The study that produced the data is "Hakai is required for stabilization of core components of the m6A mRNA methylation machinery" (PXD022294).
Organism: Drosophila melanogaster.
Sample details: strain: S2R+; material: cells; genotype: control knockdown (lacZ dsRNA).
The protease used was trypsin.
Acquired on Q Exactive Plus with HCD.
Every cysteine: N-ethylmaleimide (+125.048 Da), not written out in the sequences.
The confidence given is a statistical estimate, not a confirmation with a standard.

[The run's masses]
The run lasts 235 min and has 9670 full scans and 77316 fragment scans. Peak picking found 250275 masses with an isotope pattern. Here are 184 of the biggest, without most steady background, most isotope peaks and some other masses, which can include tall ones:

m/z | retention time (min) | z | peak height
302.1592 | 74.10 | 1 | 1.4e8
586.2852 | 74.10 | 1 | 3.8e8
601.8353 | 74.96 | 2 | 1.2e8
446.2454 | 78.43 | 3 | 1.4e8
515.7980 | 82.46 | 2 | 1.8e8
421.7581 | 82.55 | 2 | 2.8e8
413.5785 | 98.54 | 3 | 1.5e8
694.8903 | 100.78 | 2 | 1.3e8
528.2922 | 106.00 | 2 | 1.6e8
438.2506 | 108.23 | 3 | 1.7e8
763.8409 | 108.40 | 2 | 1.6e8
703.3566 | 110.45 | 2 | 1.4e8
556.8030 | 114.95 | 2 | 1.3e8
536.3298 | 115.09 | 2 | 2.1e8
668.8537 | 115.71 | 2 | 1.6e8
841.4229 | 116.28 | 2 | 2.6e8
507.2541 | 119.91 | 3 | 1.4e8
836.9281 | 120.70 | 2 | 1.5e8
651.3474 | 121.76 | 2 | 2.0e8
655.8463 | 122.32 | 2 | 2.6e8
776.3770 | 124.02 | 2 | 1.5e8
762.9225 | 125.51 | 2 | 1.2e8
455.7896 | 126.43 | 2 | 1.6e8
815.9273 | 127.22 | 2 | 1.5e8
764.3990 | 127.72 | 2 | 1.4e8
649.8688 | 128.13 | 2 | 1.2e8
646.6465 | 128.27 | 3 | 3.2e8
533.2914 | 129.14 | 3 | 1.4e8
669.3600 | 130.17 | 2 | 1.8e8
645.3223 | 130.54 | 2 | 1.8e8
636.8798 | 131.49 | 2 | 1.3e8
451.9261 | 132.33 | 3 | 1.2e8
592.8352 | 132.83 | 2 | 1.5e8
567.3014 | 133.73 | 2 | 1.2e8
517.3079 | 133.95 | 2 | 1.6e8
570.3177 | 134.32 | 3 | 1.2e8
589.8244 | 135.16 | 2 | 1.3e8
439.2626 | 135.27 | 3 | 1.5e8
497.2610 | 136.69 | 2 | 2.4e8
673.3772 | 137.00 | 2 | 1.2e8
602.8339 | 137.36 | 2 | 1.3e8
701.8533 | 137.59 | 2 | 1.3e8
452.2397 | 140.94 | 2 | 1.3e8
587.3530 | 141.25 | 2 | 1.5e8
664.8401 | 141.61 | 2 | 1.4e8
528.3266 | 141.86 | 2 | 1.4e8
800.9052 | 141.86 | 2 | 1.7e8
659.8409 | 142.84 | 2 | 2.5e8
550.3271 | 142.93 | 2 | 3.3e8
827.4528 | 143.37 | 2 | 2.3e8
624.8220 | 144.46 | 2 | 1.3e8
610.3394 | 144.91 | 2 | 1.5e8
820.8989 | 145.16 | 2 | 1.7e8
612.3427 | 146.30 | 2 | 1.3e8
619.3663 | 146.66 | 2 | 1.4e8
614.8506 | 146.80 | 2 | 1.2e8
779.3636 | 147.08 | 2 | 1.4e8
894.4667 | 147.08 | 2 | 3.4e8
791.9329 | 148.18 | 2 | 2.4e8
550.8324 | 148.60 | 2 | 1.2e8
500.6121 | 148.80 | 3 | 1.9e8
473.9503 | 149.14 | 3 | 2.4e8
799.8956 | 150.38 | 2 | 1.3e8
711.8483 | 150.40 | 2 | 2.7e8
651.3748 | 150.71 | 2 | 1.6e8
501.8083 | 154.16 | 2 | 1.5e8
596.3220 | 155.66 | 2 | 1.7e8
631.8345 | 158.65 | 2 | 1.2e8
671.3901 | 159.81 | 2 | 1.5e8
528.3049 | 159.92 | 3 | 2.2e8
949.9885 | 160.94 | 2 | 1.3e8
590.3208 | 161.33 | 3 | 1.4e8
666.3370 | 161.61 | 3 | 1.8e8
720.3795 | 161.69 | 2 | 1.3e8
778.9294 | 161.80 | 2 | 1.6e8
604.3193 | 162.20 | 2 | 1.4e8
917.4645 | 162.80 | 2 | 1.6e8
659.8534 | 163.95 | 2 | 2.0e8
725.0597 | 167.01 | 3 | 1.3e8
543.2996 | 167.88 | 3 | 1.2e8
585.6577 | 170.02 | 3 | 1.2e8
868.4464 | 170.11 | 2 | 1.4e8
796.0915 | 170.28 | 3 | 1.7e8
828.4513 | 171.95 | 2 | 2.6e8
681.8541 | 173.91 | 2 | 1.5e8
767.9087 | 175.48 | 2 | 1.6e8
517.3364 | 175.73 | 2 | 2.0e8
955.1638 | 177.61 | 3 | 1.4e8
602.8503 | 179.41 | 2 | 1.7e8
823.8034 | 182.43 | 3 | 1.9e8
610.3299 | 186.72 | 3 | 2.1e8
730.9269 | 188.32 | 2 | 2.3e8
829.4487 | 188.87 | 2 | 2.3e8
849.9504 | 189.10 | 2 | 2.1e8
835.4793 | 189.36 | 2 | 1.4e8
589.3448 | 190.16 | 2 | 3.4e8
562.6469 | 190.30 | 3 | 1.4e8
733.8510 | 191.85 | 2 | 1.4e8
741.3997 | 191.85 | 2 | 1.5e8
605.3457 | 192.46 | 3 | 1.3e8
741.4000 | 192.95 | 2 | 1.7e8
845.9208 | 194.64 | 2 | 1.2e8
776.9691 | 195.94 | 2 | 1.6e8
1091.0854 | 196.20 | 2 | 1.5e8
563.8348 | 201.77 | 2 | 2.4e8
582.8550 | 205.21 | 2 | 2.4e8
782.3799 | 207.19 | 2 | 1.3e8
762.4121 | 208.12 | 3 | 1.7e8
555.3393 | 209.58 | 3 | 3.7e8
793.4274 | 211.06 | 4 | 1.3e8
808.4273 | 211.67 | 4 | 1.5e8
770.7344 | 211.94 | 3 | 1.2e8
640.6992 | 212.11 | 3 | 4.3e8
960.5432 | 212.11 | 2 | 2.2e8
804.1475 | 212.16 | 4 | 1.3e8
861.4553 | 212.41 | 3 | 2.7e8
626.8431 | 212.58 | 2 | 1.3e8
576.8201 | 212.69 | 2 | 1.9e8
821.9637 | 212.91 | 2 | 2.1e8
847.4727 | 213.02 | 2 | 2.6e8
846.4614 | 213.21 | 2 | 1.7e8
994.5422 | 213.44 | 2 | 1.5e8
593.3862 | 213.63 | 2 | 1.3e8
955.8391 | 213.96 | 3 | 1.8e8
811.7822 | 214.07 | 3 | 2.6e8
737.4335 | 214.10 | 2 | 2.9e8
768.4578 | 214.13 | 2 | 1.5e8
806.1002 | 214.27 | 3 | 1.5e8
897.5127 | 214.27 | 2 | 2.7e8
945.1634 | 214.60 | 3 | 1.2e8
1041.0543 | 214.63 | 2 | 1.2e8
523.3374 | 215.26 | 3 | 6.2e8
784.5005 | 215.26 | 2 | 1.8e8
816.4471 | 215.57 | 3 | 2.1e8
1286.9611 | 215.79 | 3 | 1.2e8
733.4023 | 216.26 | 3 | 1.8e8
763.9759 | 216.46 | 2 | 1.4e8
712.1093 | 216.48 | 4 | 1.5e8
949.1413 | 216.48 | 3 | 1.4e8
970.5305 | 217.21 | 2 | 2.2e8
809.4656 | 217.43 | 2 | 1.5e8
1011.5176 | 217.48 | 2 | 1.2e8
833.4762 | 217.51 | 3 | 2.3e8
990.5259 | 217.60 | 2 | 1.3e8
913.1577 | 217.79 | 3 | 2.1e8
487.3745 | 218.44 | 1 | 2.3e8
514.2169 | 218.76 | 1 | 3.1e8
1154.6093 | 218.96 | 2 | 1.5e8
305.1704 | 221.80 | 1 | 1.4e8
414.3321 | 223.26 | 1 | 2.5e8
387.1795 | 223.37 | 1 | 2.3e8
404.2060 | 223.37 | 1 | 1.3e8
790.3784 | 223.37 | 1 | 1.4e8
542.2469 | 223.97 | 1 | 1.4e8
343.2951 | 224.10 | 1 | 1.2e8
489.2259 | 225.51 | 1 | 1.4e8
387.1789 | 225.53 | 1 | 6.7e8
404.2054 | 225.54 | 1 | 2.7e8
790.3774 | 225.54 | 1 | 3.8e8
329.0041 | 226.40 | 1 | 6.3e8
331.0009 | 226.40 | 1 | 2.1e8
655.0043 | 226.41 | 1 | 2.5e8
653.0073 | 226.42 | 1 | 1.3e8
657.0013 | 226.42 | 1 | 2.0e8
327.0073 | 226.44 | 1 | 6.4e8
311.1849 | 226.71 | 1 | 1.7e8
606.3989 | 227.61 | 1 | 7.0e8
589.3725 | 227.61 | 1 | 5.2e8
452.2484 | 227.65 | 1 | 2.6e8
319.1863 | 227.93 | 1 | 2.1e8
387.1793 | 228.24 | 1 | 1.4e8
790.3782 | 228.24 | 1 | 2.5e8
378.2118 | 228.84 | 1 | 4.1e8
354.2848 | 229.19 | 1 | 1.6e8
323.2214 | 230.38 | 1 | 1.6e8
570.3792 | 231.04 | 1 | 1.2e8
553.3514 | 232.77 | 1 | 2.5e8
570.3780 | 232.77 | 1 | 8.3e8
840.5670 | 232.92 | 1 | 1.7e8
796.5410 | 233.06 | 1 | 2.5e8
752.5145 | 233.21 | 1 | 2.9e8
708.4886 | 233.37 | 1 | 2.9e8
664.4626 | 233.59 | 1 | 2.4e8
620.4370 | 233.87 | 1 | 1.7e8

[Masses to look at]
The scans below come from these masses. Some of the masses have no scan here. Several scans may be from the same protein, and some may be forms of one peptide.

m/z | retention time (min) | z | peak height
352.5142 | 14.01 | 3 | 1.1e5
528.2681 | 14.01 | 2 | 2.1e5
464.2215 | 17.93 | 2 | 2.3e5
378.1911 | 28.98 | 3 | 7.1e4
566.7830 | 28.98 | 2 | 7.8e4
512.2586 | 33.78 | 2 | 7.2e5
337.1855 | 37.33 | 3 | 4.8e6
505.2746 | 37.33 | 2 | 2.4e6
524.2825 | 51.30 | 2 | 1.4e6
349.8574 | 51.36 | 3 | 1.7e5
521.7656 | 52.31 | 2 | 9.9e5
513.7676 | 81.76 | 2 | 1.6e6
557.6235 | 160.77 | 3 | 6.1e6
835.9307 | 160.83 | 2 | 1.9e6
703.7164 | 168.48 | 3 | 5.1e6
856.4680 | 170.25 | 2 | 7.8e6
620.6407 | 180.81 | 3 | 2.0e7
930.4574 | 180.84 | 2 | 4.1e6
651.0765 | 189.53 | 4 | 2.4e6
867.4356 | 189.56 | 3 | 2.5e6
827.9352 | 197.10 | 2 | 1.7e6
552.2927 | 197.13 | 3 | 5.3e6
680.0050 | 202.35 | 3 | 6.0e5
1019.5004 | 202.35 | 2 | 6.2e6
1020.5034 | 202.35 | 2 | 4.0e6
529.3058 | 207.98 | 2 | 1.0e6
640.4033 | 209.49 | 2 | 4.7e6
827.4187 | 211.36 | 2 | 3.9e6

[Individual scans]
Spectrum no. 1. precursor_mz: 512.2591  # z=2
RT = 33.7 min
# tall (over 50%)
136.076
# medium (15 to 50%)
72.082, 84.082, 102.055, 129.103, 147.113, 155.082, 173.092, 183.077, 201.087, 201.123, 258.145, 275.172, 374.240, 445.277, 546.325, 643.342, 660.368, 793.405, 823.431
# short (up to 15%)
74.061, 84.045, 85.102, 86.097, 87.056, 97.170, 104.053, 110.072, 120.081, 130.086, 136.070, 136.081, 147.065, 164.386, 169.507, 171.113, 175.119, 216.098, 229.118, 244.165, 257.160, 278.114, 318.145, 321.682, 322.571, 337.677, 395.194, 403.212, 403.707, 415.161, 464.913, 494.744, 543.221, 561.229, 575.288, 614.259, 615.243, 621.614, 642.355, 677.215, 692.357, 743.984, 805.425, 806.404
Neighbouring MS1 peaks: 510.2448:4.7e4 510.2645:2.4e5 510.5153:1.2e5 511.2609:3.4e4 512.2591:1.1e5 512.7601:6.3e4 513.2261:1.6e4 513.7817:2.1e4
Peaks accounted for:
ion	m/z
immonium V	72.082
immonium T	74.061
immonium E-H2O	84.045
immonium K-NH3	84.082
immonium N	87.056
a1	102.055
y1-H2O	129.103
y1-NH3	130.086
immonium Y	136.076
y1	147.113
int(AV)	171.113
a2	173.092
b2-H2O	183.077
b2	201.087
int(NT)	216.098
y2-H2O	257.160
y2-NH3	258.145
y2	275.172
int(YN)	278.114
y6-H2O(2+)	321.682
y3	374.240
y7-H2O(2+)	403.212
y7-NH3(2+)	403.707
y4	445.277
y5	546.325
b5-H2O	561.229
y6-H2O	642.355
y6-NH3	643.342
y6	660.368
y7-H2O	805.425
y7-NH3	806.404
y7	823.431
Candidate sequences:
1. EAYNTAVQK, probability 99%
Protein: Membrane-associated protein Hem (Hem, P55162)

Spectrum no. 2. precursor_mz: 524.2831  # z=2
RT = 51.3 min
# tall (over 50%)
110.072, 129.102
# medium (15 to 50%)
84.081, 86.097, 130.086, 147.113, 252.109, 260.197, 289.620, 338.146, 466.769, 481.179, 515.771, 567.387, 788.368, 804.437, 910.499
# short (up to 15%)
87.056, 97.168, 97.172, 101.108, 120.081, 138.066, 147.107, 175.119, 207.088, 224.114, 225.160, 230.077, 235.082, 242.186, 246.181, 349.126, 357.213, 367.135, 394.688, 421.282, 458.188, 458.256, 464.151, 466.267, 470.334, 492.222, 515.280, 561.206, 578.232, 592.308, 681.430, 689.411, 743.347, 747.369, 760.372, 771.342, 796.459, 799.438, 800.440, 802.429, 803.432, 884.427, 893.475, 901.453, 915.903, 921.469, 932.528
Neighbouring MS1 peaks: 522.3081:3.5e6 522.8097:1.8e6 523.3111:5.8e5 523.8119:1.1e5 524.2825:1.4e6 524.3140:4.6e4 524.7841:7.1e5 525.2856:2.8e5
Peaks accounted for:
ion	m/z
immonium K-NH3	84.081
immonium L/I	86.097
immonium N	87.056
immonium K	101.108
immonium H	110.072
y1-H2O	129.102
y1-NH3	130.086
y1	147.113
a2	224.114
int(ND)	230.077
b2-NH3	235.082
y2-H2O	242.186
b2	252.109
y2	260.197
b5(2+)	289.620
b6(2+)	338.146
b3-H2O	349.126
b3	367.135
b7(2+)	394.688
int(PPLL)	421.282
b4-NH3	464.151
y4	470.334
b4	481.179
parent-H2O(2+)	515.280
parent-NH3(2+)	515.771
b5-NH3	561.206
y5	567.387
b5	578.232
y6	681.430
a7	760.372
b7-NH3	771.342
b7	788.368
y7	796.459
b8-NH3	884.427
y8-NH3	893.475
b8	901.453
y8	910.499
Candidate sequences:
1. HNDNPPLLK, probability 99%
Protein: Membrane-associated protein Hem (Hem, P55162)

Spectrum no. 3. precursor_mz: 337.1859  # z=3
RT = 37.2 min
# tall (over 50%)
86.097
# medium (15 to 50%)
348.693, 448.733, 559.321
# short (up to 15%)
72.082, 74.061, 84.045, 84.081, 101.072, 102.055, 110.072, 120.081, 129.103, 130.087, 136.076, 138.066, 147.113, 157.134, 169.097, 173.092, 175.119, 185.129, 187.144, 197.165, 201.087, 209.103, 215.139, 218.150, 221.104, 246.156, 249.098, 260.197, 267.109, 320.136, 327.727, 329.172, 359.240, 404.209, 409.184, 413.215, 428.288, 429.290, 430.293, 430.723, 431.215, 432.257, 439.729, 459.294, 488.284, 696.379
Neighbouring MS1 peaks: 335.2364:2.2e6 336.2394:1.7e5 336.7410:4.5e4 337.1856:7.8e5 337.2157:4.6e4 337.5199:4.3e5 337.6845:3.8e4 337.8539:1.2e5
Peaks accounted for:
ion	m/z
immonium E-H2O	84.045
immonium L/I	86.097
immonium E	102.055
immonium H	110.072
a2	157.134
int(AE-CO)	173.092
y1	175.119
b2	185.129
int(AE)	201.087
int(HA)	209.103
y2	246.156
int(EH-H2O)	249.098
int(EH)	267.109
y6(2+)	348.693
y3	359.240
y7-H2O(2+)	404.209
int(AEHA)	409.184
y7(2+)	413.215
y8-H2O(2+)	439.729
y8(2+)	448.733
y4	488.284
y5	559.321
y6	696.379
Candidate sequences:
1. IAEHAELAR, probability 99%
Protein: Membrane-associated protein Hem (Hem, P55162)

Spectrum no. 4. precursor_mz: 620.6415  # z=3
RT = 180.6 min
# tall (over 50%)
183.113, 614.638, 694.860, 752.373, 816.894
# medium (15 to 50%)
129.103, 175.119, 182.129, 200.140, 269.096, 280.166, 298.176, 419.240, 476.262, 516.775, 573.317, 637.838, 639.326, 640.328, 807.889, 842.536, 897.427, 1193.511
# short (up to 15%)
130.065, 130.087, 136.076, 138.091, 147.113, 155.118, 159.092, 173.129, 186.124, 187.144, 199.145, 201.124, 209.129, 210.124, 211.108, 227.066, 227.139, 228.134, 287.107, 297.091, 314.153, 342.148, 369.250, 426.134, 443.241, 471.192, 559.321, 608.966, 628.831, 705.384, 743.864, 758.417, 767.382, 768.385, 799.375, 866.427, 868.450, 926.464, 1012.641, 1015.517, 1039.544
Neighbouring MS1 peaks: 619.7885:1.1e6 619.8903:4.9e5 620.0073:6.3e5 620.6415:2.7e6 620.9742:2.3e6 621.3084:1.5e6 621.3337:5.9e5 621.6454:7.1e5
Peaks accounted for:
ion	m/z
immonium Y	136.076
y1	175.119
a2	200.140
y3(2+)	210.124
b2-NH3	211.108
b2	228.134
y3	419.240
y6(2+)	443.241
y7(2+)	516.775
y8(2+)	573.317
parent-H2O(3+)	614.638
y9-H2O(2+)	628.831
y9(2+)	637.838
y10(2+)	694.860
y5-NH3	705.384
y11-NH3(2+)	743.864
y11(2+)	752.373
y12-H2O(2+)	807.889
y12(2+)	816.894
y13(2+)	866.427
y6-NH3	868.450
y7-NH3	1015.517
Candidate sequences:
1. QVEDNELFYFRPFR, probability 99%
Protein: Membrane-associated protein Hem (Hem, P55162)

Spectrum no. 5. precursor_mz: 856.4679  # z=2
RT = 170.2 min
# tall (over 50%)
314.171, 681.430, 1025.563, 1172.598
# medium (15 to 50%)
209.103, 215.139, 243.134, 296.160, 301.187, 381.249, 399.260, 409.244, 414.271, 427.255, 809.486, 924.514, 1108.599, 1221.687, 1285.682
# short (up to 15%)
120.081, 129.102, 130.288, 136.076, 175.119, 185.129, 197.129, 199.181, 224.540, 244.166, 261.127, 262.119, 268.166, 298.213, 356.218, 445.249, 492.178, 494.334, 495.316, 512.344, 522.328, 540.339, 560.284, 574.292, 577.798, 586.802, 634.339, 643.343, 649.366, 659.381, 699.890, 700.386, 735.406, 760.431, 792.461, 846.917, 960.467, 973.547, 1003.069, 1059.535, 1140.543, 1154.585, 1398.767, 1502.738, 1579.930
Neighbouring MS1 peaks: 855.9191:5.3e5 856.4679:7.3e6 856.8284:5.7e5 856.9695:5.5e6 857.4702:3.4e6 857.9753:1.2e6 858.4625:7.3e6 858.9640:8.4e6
Peaks accounted for:
ion	m/z
y1-H2O	129.102
int(LA)	185.129
a2	215.139
b2	243.134
y2	244.166
int(IM[Oxidation])	261.127
int(PGL)	268.166
b3-H2O	296.160
int(LAL)	298.213
y3	301.187
b3	314.171
int(PGLL)	381.249
a4	399.260
b4-H2O	409.244
y4	414.271
b4	427.255
int(ALIM[Oxidation])	445.249
int(M[Oxidation]TDQ)	492.178
a5	512.344
b5-H2O	522.328
b5	540.339
y11-H2O(2+)	577.798
y11(2+)	586.802
y12-H2O(2+)	634.339
y12(2+)	643.343
y7	681.430
y13(2+)	699.890
y13(2+)+i	700.386
y14(2+)	735.406
y8-NH3	792.461
y8	809.486
y9	924.514
y10	1025.563
y11-CH4SO	1108.599
y11-H2O	1154.585
y11	1172.598
y12-CH4SO	1221.687
y12	1285.682
y13	1398.767
Candidate sequences:
1. ELALIM[Oxidation]TDQPGLLGPK, probability 99%
Protein: Membrane-associated protein Hem (Hem, P55162)

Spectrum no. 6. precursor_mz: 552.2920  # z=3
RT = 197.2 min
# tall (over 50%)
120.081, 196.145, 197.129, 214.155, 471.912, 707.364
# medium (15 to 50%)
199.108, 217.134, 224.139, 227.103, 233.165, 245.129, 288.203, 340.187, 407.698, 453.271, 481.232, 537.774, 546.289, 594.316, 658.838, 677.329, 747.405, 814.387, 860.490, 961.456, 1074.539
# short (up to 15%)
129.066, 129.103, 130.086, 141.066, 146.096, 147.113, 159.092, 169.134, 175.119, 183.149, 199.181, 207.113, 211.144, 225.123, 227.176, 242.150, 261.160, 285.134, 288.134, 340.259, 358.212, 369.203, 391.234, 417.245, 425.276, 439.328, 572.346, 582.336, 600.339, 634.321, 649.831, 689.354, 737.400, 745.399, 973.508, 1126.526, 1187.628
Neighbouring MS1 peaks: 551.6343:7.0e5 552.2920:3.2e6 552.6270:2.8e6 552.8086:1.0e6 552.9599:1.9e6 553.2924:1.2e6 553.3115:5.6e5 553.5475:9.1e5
Peaks accounted for:
ion	m/z
immonium F	120.081
y1	175.119
int(LP-CO)	183.149
int(PE-CO)	199.108
int(LL-CO)	199.181
int(LP)	211.144
a2	214.155
b2-H2O	224.139
b2-NH3	225.123
int(PE)	227.103
int(LL)	227.176
int(LF-CO)	233.165
b2	242.150
int(LF)	261.160
int(FH)	285.134
y2	288.203
int(LPE)	340.187
y6(2+)	407.698
y3	417.245
int(LPEL)	453.271
y11(3+)	471.912
y7(2+)	481.232
y8(2+)	537.774
y4	546.289
y9(2+)	594.316
int(PELLF)	600.339
y10-H2O(2+)	649.831
y10(2+)	658.838
y5	677.329
y11(2+)	707.364
int(PELLFH)	737.400
y6	814.387
y7	961.456
y8	1074.539
y9	1187.628
Candidate sequences:
1. QLPELLFHMEELR, probability 99%
Protein: Membrane-associated protein Hem (Hem, P55162)

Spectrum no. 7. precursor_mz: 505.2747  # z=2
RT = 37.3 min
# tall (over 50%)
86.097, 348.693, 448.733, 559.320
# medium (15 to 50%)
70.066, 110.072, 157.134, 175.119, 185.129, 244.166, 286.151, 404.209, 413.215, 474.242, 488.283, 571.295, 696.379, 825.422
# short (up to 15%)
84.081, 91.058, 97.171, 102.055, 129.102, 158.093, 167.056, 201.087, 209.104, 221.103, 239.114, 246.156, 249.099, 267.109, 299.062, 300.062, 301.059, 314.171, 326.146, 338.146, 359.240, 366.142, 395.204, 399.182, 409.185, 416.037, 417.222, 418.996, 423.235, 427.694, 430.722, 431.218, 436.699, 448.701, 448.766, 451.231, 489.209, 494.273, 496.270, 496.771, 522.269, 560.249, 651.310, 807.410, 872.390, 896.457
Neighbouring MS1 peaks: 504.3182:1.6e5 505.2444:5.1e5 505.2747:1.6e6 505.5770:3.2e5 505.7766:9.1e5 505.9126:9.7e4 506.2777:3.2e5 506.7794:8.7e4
Same neutral mass as scan 3, in a different charge state and at about the same time. Recurring here: that scan's y2, y3, y4, y5, y6, y6(2+), y7(2+) and y8(2+).
Peaks accounted for:
ion	m/z
immonium L/I	86.097
immonium E	102.055
immonium H	110.072
a2	157.134
y1-NH3	158.093
y1	175.119
b2	185.129
int(AE)	201.087
int(HA)	209.104
int(EH-CO)	239.114
y2	246.156
int(EH-H2O)	249.099
int(EH)	267.109
b3	314.171
int(AEH)	338.146
y6(2+)	348.693
y3	359.240
y7-H2O(2+)	404.209
int(AEHA)	409.185
y7(2+)	413.215
a4	423.235
y8(2+)	448.733
b4	451.231
y4	488.283
a5	494.273
parent-H2O(2+)	496.270
parent-H2O(2+)+i	496.771
b5	522.269
y5	559.320
b6	651.310
y6	696.379
y7-H2O	807.410
y7	825.422
y8	896.457
Candidate sequences:
1. IAEHAELAR, probability 99%
Protein: Membrane-associated protein Hem (Hem, P55162)

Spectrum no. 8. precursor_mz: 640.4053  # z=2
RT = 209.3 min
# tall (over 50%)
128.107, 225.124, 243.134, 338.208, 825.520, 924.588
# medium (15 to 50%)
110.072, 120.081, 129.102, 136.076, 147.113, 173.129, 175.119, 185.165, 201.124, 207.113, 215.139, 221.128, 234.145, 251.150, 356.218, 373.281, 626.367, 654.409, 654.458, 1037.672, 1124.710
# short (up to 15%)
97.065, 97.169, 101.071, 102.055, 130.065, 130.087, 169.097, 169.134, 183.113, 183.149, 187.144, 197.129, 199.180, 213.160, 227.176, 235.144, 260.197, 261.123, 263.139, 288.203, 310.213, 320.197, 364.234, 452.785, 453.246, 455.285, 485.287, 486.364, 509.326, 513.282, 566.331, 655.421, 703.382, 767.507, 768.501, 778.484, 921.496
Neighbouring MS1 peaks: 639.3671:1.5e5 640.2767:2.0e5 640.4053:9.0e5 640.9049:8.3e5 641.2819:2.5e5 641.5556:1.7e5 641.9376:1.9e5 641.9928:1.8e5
Peaks accounted for:
ion	m/z
a1	128.107
y1-H2O	129.102
y1-NH3	130.087
y1	147.113
int(PA)	169.097
int(SL-CO)	173.129
int(SL-H2O)	183.113
int(LV-CO)	185.165
int(IL-CO)	199.180
int(SL)	201.124
int(LV)	213.160
a2	215.139
b2-H2O	225.124
int(IL)	227.176
b2	243.134
y2	260.197
b3-H2O	338.208
b3	356.218
y3	373.281
b4	455.285
y4	486.364
y6	654.458
y7	768.501
y8	825.520
y9	924.588
y10	1037.672
y11	1124.710
Candidate sequences:
1. [Acetyl]-LSLVGNPAILLK, probability 85%
Protein: Membrane-associated protein Hem (Hem, P55162)

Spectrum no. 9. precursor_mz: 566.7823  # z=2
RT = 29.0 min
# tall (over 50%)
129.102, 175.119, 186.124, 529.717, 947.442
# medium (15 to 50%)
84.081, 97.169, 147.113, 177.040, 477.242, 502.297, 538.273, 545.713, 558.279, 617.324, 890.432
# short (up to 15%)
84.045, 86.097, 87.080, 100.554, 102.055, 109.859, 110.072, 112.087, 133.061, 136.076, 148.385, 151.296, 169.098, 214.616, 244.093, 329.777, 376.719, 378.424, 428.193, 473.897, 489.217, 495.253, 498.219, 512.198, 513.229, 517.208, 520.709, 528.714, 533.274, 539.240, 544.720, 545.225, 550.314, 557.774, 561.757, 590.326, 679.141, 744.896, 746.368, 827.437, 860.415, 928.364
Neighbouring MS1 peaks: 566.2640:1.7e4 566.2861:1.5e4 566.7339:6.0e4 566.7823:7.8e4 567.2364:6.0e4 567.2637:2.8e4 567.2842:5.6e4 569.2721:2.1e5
Peaks accounted for:
ion	m/z
immonium E-H2O	84.045
immonium K-NH3	84.081
immonium L/I	86.097
immonium E	102.055
immonium R-NH3	112.087
b2-NH3	169.098
y1	175.119
b2	186.124
y4	502.297
y9(2+)	538.273
parent-H2O(2+)	557.774
parent-H2O(2+)+i	558.279
y5	617.324
y6	746.368
y7	860.415
y8	947.442
Candidate sequences:
1. GKSNEDLVDR, probability 99%
Protein: Membrane-associated protein Hem (Hem, P55162)

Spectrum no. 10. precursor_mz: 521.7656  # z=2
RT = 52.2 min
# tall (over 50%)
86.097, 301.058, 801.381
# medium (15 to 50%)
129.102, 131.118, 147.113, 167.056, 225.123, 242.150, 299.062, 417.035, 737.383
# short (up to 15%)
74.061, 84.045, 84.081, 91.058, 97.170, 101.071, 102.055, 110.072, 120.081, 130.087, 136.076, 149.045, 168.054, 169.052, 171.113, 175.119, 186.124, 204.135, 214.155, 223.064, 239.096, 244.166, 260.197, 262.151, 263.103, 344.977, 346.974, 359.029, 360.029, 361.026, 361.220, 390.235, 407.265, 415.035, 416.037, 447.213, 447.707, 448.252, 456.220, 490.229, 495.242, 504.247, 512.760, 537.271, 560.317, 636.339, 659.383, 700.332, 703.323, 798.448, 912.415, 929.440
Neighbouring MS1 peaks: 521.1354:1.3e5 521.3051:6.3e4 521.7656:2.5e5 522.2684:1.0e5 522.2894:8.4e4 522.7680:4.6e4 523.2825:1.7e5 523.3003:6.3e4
Peaks accounted for:
ion	m/z
immonium T	74.061
immonium Q-NH3	84.045
immonium K-NH3	84.081
immonium L/I	86.097
immonium Q	101.071
y1-H2O	129.102
y1-NH3	130.087
immonium Y	136.076
y1	147.113
y2-H2O	186.124
y2	204.135
a2	214.155
b2-NH3	225.123
b2	242.150
y4	390.235
y8-H2O(2+)	456.220
parent-H2O(2+)	512.760
y5	537.271
y6-CH4SO	636.339
y6	700.332
y7-CH4SO	737.383
y7	801.381
y8-NH3	912.415
y8	929.440
Candidate sequences:
1. LQTYM[Oxidation]SVGK, probability 99%
Protein: Membrane-associated protein Hem (Hem, P55162)

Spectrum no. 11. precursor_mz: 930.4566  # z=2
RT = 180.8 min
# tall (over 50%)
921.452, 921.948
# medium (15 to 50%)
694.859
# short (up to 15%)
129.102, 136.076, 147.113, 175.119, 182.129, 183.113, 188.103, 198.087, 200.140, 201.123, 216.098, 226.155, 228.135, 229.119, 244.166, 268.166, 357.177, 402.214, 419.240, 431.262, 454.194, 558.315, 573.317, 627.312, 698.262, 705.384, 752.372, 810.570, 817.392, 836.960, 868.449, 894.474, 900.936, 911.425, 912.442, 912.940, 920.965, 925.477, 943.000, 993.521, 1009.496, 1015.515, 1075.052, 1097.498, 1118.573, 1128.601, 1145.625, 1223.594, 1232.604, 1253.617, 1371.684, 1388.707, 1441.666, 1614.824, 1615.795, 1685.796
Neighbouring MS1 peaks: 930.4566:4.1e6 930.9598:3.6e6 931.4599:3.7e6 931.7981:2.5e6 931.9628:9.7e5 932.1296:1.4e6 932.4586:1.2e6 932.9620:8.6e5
Same neutral mass as scan 4, at another charge and at about the same time. Shared peaks include scan 4's b2, y1, y3, y8(2+), y10(2+) and y11(2+).
Peaks accounted for:
ion	m/z
immonium Y	136.076
y1	175.119
a2	200.140
int(VE-CO)	201.123
b2	228.135
int(VE)	229.119
b3	357.177
y3-NH3	402.214
y3	419.240
b4-H2O	454.194
y4-NH3	558.315
y8(2+)	573.317
y10(2+)	694.859
b6-NH3	698.262
y5-NH3	705.384
y11(2+)	752.372
y6-NH3	868.449
parent-H2O(2+)	921.452
parent-NH3(2+)	921.948
y7-NH3	1015.515
y8-NH3	1128.601
y8	1145.625
y10-NH3	1371.684
y10	1388.707
b11	1441.666
b13	1685.796
Candidate sequences:
1. QVEDNELFYFRPFR, probability 90%
Protein: Membrane-associated protein Hem (Hem, P55162)

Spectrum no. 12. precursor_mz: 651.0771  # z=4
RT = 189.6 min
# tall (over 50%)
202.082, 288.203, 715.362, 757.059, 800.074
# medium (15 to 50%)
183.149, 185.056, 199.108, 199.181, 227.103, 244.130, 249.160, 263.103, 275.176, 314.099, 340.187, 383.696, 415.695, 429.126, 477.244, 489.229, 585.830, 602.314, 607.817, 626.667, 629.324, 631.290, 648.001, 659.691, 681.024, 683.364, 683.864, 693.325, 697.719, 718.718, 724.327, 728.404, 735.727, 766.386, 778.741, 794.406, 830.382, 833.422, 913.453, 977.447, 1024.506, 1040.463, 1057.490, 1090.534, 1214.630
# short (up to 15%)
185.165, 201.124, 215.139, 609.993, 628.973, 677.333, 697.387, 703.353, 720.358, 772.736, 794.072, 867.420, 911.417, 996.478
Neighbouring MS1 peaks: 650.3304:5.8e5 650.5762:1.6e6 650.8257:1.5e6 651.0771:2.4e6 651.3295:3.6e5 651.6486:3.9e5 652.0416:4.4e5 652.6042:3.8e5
Peaks accounted for:
ion	m/z
b2-NH3	185.056
int(PE-CO)	199.108
b2	202.082
int(PE)	227.103
y2	288.203
b3-NH3	314.099
int(LPE)	340.187
y6-CH4SO(2+)	383.696
y6(2+)	415.695
b4-NH3	429.126
y11(3+)	477.244
y7(2+)	489.229
y9(2+)	602.314
y5-CH4SO	629.324
y15(3+)	648.001
y16(3+)	681.024
y11-CH4SO(2+)	683.364
y11-CH4SO(2+)+i	683.864
y5	693.325
y11(2+)	715.362
y17(3+)	718.718
y18(3+)	757.059
y6-CH4SO	766.386
y19(3+)	800.074
y6	830.382
b8-H2O	911.417
y7-CH4SO	913.453
y7	977.447
b9-NH3	1040.463
b9	1057.490
y8	1090.534
Candidate sequences:
1. SNEDLVDRQLPELLFHM[Oxidation]EELR with an M+2 precursor, probability 98%
Protein: Membrane-associated protein Hem (Hem, P55162)

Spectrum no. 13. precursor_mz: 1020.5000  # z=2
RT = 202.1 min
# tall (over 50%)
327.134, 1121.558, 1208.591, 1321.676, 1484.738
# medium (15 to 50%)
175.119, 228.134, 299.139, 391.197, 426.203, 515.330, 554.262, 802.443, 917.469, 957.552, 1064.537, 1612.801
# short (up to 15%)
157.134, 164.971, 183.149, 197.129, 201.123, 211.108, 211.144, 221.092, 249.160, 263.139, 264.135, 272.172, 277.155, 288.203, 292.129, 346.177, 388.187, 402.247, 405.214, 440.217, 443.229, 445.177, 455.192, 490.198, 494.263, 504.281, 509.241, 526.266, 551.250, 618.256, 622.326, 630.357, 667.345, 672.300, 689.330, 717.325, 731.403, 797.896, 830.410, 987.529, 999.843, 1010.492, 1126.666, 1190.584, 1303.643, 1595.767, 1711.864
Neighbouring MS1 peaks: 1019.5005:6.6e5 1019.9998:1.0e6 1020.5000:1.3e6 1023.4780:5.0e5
Peaks accounted for:
ion	m/z
y1	175.119
int(LS)	201.123
int(VQ)	228.134
int(YL-CO)	249.160
int(YV)	263.139
int(QY-CO)	264.135
int(YL)	277.155
y2	288.203
int(QY)	292.129
a2	299.139
b2	327.134
int(YVQ)	391.197
y3	402.247
int(QYL)	405.214
b3	426.203
int(VQYL)	504.281
y4	515.330
a4	526.266
b4	554.262
y5	630.357
a5	689.330
b5	717.325
y6	731.403
y14-H2O(2+)	797.896
y7	802.443
b6	830.410
y8	917.469
parent-H2O(2+)	1010.492
y9	1064.537
y10	1121.558
y11-H2O	1190.584
y11	1208.591
y12	1321.676
y13	1484.738
y14-NH3	1595.767
y14	1612.801
y15	1711.864
Candidate sequences:
1. YYVQYLSGFDATDLNIR with an M+2 precursor, probability 99%
Protein: Membrane-associated protein Hem (Hem, P55162)

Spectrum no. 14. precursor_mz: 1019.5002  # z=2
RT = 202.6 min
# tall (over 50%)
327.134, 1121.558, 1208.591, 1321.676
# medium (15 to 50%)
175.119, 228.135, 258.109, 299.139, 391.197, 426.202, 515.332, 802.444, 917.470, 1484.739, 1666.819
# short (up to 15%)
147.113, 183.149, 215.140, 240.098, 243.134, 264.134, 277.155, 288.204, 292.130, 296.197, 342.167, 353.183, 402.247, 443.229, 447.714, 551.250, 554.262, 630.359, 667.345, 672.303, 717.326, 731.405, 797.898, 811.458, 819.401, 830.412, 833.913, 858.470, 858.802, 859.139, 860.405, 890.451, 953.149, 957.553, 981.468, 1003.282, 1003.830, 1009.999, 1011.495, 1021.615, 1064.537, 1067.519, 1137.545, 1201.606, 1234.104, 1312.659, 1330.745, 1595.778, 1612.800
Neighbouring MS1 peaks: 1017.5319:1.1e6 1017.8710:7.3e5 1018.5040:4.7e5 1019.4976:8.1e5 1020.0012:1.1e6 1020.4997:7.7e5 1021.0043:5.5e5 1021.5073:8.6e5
Peaks accounted for:
ion	m/z
y1	175.119
int(VQ)	228.135
int(QY-CO)	264.134
int(YL)	277.155
y2	288.204
int(QY)	292.130
a2	299.139
b2	327.134
int(YVQ)	391.197
y3	402.247
b3	426.202
y4	515.332
b4	554.262
y5	630.359
b5	717.326
y6	731.405
y14-H2O(2+)	797.898
y7	802.444
b6	830.412
y8	917.470
y9	1064.537
y10	1121.558
y11	1208.591
y12	1321.676
y13	1484.739
y14-NH3	1595.778
y14	1612.800
Candidate sequences:
1. YYVQYLSGFDATDLNIR, probability 99%
Protein: Membrane-associated protein Hem (Hem, P55162)

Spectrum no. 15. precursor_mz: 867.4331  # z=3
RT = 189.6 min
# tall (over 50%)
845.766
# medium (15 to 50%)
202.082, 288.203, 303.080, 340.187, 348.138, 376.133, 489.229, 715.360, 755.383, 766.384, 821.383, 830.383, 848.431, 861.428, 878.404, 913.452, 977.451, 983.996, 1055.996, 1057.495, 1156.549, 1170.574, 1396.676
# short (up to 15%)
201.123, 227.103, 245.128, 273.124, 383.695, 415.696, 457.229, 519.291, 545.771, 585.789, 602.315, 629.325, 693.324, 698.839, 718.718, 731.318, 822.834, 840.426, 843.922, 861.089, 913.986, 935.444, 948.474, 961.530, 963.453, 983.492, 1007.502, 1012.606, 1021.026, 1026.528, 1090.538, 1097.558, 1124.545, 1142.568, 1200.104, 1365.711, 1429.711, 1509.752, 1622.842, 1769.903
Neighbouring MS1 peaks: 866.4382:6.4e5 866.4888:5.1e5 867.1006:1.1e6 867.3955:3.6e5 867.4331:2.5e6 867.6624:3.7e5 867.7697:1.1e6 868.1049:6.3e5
Peaks accounted for:
ion	m/z
b2	202.082
int(PE)	227.103
y2	288.203
int(LPE)	340.187
y6-CH4SO(2+)	383.695
y6(2+)	415.696
y7-CH4SO(2+)	457.229
y7(2+)	489.229
y8(2+)	545.771
b10(2+)	585.789
y9(2+)	602.315
y5-CH4SO	629.325
y5	693.324
b12(2+)	698.839
y11(2+)	715.360
b13(2+)	755.383
y6-CH4SO	766.384
y6	830.383
parent-CH4SO(3+)	845.766
parent-H2O(3+)	861.089
parent-NH3(3+)	861.428
y7-CH4SO	913.452
y14(2+)	913.986
y7	977.451
y16(2+)	1021.026
b9	1057.495
y8	1090.538
b19(2+)	1156.549
b10	1170.574
y11-CH4SO	1365.711
b12	1396.676
y11	1429.711
b13	1509.752
b14	1622.842
b15	1769.903
Candidate sequences:
1. SNEDLVDRQLPELLFHM[Oxidation]EELR with an M+1 precursor, probability 99%
Protein: Membrane-associated protein Hem (Hem, P55162)

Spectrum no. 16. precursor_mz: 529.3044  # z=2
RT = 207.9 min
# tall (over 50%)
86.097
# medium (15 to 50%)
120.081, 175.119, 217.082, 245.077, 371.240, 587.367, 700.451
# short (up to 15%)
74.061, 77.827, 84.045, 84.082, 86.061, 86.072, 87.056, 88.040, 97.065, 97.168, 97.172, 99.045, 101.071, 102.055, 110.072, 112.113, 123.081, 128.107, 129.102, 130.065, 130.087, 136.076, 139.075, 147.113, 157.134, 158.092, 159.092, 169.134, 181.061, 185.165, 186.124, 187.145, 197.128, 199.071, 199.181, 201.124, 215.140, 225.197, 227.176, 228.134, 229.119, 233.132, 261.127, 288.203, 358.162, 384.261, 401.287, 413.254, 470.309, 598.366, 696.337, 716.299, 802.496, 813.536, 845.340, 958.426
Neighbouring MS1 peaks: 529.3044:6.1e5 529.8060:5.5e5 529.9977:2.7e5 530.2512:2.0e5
Peaks accounted for:
ion	m/z
immonium E-H2O	84.045
immonium L/I	86.097
a1	88.040
immonium E	102.055
y1-NH3	158.092
immonium W	159.092
y1	175.119
int(IL-CO)	199.181
a2	217.082
int(IL)	227.176
b2	245.077
y2	288.203
b3	358.162
y3-NH3	384.261
y3	401.287
int(ILW)	413.254
y4	587.367
y5	700.451
y6	813.536
Candidate sequences:
1. DEILWLLR, probability 99%
Protein: Membrane-associated protein Hem (Hem, P55162)

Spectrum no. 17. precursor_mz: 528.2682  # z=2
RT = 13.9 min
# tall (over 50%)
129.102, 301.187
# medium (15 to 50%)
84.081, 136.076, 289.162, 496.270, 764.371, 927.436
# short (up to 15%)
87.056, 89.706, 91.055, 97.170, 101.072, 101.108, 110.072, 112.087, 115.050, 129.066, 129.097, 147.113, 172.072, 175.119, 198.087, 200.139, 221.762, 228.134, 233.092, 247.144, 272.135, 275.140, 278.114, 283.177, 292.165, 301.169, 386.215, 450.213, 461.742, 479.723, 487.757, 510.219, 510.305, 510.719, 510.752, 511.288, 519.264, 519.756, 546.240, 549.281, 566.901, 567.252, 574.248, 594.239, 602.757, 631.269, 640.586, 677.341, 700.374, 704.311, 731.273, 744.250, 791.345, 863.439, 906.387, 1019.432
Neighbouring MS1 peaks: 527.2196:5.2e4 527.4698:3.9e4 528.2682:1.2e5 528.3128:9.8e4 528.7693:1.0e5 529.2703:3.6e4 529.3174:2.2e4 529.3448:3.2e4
Peaks accounted for:
ion	m/z
immonium K-NH3	84.081
immonium Q	101.072
a1	101.108
immonium R-NH3	112.087
immonium Y	136.076
y1	175.119
b2	292.165
y3-CH4SO	386.215
y3	450.213
parent-CH4SO(2+)	496.270
parent-H2O(2+)	519.264
parent-NH3(2+)	519.756
y4	549.281
y5	677.341
y6-CH4SO	700.374
y6	764.371
y7-CH4SO	863.439
y7	927.436
Candidate sequences:
1. KYSQVM[Oxidation]QR, probability 99%
Protein: Membrane-associated protein Hem (Hem, P55162)
Likely also present: YNNHNNSGGGAGGNSHYDNR (4+), giving b2 278.114, y2 289.162, y4 567.252, y5 704.311, y6 791.345, y9 1019.432

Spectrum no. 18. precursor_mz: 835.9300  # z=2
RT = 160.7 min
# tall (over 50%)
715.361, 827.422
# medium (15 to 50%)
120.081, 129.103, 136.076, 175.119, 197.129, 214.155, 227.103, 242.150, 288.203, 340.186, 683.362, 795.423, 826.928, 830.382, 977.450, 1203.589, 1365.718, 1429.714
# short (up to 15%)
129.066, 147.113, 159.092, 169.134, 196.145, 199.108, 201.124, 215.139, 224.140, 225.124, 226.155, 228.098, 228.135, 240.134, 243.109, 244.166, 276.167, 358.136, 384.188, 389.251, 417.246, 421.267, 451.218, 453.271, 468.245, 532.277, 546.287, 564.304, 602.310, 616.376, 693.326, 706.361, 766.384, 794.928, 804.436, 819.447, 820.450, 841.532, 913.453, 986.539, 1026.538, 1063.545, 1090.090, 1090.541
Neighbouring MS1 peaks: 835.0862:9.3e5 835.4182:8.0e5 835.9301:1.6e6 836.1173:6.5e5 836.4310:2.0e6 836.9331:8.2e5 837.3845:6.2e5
Relative to scan 6, this peptide measures about 15.99 Da heavier. Shared peaks include scan 6's b2, y1, y2, y3 and y4. Shifted by that mass, divided by the ion's charge: scan 6's y5 to 693.326, y6 to 830.382, y7 to 977.450, y8 to 1090.541, y9(2+) to 602.310.
Peaks accounted for:
ion	m/z
immonium F	120.081
y1	175.119
int(PE-CO)	199.108
a2	214.155
b2-H2O	224.140
b2-NH3	225.124
int(PE)	227.103
b2	242.150
y2	288.203
int(LPE)	340.186
y3	417.246
b4-NH3	451.218
int(LPEL)	453.271
b4	468.245
y4	546.287
b5-NH3	564.304
y9(2+)	602.310
y11-CH4SO(2+)	683.362
y5	693.326
y11-H2O(2+)	706.361
y11(2+)	715.361
y6-CH4SO	766.384
parent-H2O(2+)	826.928
parent-NH3(2+)	827.422
y6	830.382
y7-CH4SO	913.453
y7	977.450
y8-CH4SO	1026.538
y8	1090.541
y11-CH4SO	1365.718
y11	1429.714
Candidate sequences:
1. QLPELLFHM[Oxidation]EELR, probability 99%
Protein: Membrane-associated protein Hem (Hem, P55162)

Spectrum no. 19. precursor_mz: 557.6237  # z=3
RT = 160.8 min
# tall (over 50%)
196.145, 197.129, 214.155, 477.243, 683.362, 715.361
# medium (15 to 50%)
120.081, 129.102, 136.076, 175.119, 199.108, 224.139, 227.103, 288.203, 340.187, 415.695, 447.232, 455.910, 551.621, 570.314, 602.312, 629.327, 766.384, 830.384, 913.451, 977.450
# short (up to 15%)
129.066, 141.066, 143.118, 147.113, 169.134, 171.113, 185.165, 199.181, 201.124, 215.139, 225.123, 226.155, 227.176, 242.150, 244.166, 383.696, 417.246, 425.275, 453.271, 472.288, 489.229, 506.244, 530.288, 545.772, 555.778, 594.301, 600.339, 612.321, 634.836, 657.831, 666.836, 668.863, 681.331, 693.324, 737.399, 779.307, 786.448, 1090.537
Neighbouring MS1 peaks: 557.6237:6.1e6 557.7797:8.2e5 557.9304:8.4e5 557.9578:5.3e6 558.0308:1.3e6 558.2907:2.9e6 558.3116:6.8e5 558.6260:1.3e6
The same neutral mass as scan 18, in a different charge state and at about the same time. Shared peaks include that scan's y2, y3, y5, y6, y7, y8, y9(2+) and y11(2+).
Peaks accounted for:
ion	m/z
immonium F	120.081
y1	175.119
int(PE-CO)	199.108
int(LL-CO)	199.181
a2	214.155
b2-H2O	224.139
b2-NH3	225.123
int(PE)	227.103
int(LL)	227.176
b2	242.150
y2	288.203
int(LPE)	340.187
y6-CH4SO(2+)	383.696
y6(2+)	415.695
y3	417.246
int(LPEL)	453.271
y11(3+)	477.243
y7(2+)	489.229
y8(2+)	545.772
parent-H2O(3+)	551.621
y9-CH4SO(2+)	570.314
int(PELLF)	600.339
y9(2+)	602.312
y5-CH4SO	629.327
y10-CH4SO(2+)	634.836
y10-H2O(2+)	657.831
y10(2+)	666.836
y11-CH4SO(2+)	683.362
y5	693.324
y11(2+)	715.361
int(PELLFH)	737.399
y6-CH4SO	766.384
y6	830.384
y7-CH4SO	913.451
y7	977.450
y8	1090.537
Candidate sequences:
1. QLPELLFHM[Oxidation]EELR, probability 99%
Protein: Membrane-associated protein Hem (Hem, P55162)

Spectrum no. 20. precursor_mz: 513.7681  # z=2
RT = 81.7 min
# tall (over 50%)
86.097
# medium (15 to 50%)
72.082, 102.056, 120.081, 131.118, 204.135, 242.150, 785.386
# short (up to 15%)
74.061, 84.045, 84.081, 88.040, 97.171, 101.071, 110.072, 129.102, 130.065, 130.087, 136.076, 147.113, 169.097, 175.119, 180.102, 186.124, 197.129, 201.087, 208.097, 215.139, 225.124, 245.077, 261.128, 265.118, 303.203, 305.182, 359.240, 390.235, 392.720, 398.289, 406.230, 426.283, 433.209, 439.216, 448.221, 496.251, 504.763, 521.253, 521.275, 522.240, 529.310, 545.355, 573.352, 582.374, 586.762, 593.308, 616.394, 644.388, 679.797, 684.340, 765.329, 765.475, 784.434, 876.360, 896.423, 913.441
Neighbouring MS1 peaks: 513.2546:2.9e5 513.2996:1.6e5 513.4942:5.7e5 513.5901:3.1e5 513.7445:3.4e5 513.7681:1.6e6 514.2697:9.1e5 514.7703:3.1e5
Relative to scan 10, the neutral mass is about 15.99 Da lighter. Shared peaks include scan 10's b2, y1, y2 and y4. Shifted by that mass: that scan's y5 to 521.275, y6 to 684.340, y7 to 785.386, y8 to 913.441.
Peaks accounted for:
ion	m/z
immonium V	72.082
immonium T	74.061
immonium Q-NH3	84.045
immonium K-NH3	84.081
immonium L/I	86.097
immonium Q	101.071
y1-H2O	129.102
y1-NH3	130.087
immonium Y	136.076
y1	147.113
y2-H2O	186.124
y2	204.135
b2-NH3	225.124
b2	242.150
int(TY)	265.118
y3	303.203
y4	390.235
y8-H2O(2+)	448.221
parent-H2O(2+)	504.763
y5	521.275
y6	684.340
y7	785.386
y8-NH3	896.423
y8	913.441
Candidate sequences:
1. LQTYMSVGK, probability 99%
Protein: Membrane-associated protein Hem (Hem, P55162)
Likely also present: RIGVFAEDEDTTGK (3+), giving y3 305.182, y4 406.230, b4 426.283, b5 573.352, b6 644.388, y7 765.329

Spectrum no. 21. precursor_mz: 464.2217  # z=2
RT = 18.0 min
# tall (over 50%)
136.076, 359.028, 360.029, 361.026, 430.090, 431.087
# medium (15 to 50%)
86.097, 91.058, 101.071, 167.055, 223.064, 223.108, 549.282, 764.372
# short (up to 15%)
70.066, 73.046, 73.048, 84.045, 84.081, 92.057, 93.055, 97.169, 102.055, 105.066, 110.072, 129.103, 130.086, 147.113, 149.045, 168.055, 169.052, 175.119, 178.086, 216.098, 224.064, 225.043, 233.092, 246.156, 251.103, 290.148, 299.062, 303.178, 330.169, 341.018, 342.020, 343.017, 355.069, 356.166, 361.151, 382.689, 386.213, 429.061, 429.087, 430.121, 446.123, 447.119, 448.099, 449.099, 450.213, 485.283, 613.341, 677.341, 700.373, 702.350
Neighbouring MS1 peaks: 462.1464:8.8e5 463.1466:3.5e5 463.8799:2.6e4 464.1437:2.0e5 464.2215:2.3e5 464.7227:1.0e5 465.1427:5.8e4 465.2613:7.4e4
Relative to scan 17, the neutral mass is about 128.09 Da lighter. Recurring here: scan 17's y1, y3, y4, y5 and y6.
Peaks accounted for:
ion	m/z
immonium Q-NH3	84.045
immonium Q	101.071
immonium Y	136.076
y1	175.119
a2	223.108
b2-H2O	233.092
b2	251.103
y2	303.178
b3-H2O	361.151
y6(2+)	382.689
y3-CH4SO	386.213
y3	450.213
y4-CH4SO	485.283
y4	549.282
y5-CH4SO	613.341
y5	677.341
y6-CH4SO	700.373
y6	764.372
Candidate sequences:
1. YSQVM[Oxidation]QR, probability 99%
Protein: Membrane-associated protein Hem (Hem, P55162)

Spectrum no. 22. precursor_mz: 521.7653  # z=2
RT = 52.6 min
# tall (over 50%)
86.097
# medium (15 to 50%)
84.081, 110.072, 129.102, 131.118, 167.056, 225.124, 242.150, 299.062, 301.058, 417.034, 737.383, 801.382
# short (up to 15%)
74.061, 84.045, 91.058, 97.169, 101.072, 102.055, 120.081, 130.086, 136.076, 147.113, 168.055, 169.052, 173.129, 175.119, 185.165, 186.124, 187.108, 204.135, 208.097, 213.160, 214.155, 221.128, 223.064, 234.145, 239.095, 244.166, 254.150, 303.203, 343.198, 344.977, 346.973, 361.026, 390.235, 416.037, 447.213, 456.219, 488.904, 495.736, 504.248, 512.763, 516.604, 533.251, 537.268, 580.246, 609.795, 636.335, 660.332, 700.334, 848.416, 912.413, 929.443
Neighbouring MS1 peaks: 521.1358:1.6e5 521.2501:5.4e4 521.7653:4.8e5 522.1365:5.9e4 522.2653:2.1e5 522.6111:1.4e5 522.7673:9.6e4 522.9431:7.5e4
Same precursor as scan 10 and at about the same time. The peaks in common include scan 10's b2, y1, y2, y4, y5, y6, y7 and y8.
Peaks accounted for:
ion	m/z
immonium T	74.061
immonium Q-NH3	84.045
immonium K-NH3	84.081
immonium L/I	86.097
immonium Q	101.072
y1-H2O	129.102
y1-NH3	130.086
immonium Y	136.076
y1	147.113
y2-H2O	186.124
y2-NH3	187.108
y2	204.135
a2	214.155
b2-NH3	225.124
b2	242.150
y3	303.203
b3	343.198
y4	390.235
y8-H2O(2+)	456.219
parent-H2O(2+)	512.763
y5	537.268
y6-CH4SO	636.335
y6	700.334
y7-CH4SO	737.383
y7	801.382
y8-NH3	912.413
y8	929.443
Candidate sequences:
1. LQTYM[Oxidation]SVGK, probability 99%
Protein: Membrane-associated protein Hem (Hem, P55162)

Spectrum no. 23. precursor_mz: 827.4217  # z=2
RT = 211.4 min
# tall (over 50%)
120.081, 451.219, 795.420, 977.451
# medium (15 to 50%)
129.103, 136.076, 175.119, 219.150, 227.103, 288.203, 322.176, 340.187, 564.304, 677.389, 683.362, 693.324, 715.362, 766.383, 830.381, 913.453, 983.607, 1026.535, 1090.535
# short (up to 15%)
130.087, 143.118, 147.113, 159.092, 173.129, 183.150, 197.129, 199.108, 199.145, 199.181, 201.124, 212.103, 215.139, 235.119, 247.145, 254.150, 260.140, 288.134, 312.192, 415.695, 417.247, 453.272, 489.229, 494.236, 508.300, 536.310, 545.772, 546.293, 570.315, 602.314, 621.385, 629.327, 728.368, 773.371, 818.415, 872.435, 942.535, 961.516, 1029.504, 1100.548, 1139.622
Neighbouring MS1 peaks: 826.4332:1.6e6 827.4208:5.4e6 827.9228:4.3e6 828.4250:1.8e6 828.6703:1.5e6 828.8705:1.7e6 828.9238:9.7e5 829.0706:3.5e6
Relative to scan 18, the neutral mass is about 17.02 Da lighter. Recurring here: scan 18's y3, y4, y5, y6, y7, y8, y9(2+) and y11(2+). Moved by the same mass: scan 18's b4 to 451.219.
Peaks accounted for:
ion	m/z
immonium F	120.081
y1	175.119
a2	197.129
int(PE-CO)	199.108
int(PE)	227.103
y2	288.203
b3	322.176
int(LPE)	340.187
y6(2+)	415.695
y3	417.247
b4	451.219
int(LPEL)	453.272
y7(2+)	489.229
a5	536.310
y8(2+)	545.772
y4	546.293
b5	564.304
y9-CH4SO(2+)	570.315
y9(2+)	602.314
y5-CH4SO	629.327
b6	677.389
y11-CH4SO(2+)	683.362
y5	693.324
y11(2+)	715.362
y6-CH4SO	766.383
parent-CH4SO(2+)	795.420
parent-H2O(2+)	818.415
y6	830.381
y7-CH4SO	913.453
b8	961.516
y7	977.451
y8-CH4SO	1026.535
y8	1090.535
y9-CH4SO	1139.622
Candidate sequences:
1. [Gln->pyro-Glu]-QLPELLFHM[Oxidation]EELR, probability 99%
Protein: Membrane-associated protein Hem (Hem, P55162)

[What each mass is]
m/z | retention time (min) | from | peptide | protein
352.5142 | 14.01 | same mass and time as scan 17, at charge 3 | KYSQVM[Oxidation]QR | Hem
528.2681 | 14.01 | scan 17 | KYSQVM[Oxidation]QR | Hem
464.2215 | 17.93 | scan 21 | YSQVM[Oxidation]QR | Hem
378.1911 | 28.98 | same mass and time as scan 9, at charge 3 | GKSNEDLVDR | Hem
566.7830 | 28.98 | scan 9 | GKSNEDLVDR | Hem
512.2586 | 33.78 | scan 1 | EAYNTAVQK | Hem
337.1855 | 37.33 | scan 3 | IAEHAELAR | Hem
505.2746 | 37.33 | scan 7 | IAEHAELAR | Hem
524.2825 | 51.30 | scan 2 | HNDNPPLLK | Hem
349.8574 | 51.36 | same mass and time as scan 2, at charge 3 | HNDNPPLLK | Hem
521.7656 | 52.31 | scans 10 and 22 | LQTYM[Oxidation]SVGK | Hem
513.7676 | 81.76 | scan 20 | LQTYMSVGK | Hem
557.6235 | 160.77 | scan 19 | QLPELLFHM[Oxidation]EELR | Hem
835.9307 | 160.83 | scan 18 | QLPELLFHM[Oxidation]EELR | Hem
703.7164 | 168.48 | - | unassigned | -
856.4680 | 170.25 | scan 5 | ELALIM[Oxidation]TDQPGLLGPK | Hem
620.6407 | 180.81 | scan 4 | QVEDNELFYFRPFR | Hem
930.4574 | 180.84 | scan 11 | QVEDNELFYFRPFR | Hem
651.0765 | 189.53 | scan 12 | SNEDLVDRQLPELLFHM[Oxidation]EELR with an M+2 precursor | Hem
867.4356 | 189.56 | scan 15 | SNEDLVDRQLPELLFHM[Oxidation]EELR with an M+1 precursor | Hem
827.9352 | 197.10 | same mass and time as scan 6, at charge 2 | QLPELLFHMEELR | Hem
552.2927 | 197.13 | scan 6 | QLPELLFHMEELR | Hem
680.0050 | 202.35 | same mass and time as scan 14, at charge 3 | YYVQYLSGFDATDLNIR | Hem
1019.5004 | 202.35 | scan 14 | YYVQYLSGFDATDLNIR | Hem
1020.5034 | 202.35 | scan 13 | YYVQYLSGFDATDLNIR with an M+2 precursor | Hem
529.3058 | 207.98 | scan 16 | DEILWLLR | Hem
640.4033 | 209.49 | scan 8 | [Acetyl]-LSLVGNPAILLK | Hem
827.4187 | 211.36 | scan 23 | [Gln->pyro-Glu]-QLPELLFHM[Oxidation]EELR | Hem

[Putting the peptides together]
- Scans 1, 2, 3, 4, 5, 6, 7, 8, 9, 10, 11, 12, 13, 14, 15, 16, 17, 18, 19, 20, 21, 22 and 23: 14 peptides of Membrane-associated protein Hem (Hem, P55162). These scans cover residues 225-236, 321-329, 347-362, 375-391, 394-416, 421-445, 474-487, 493-501 and 506-514 of its 1126 residues.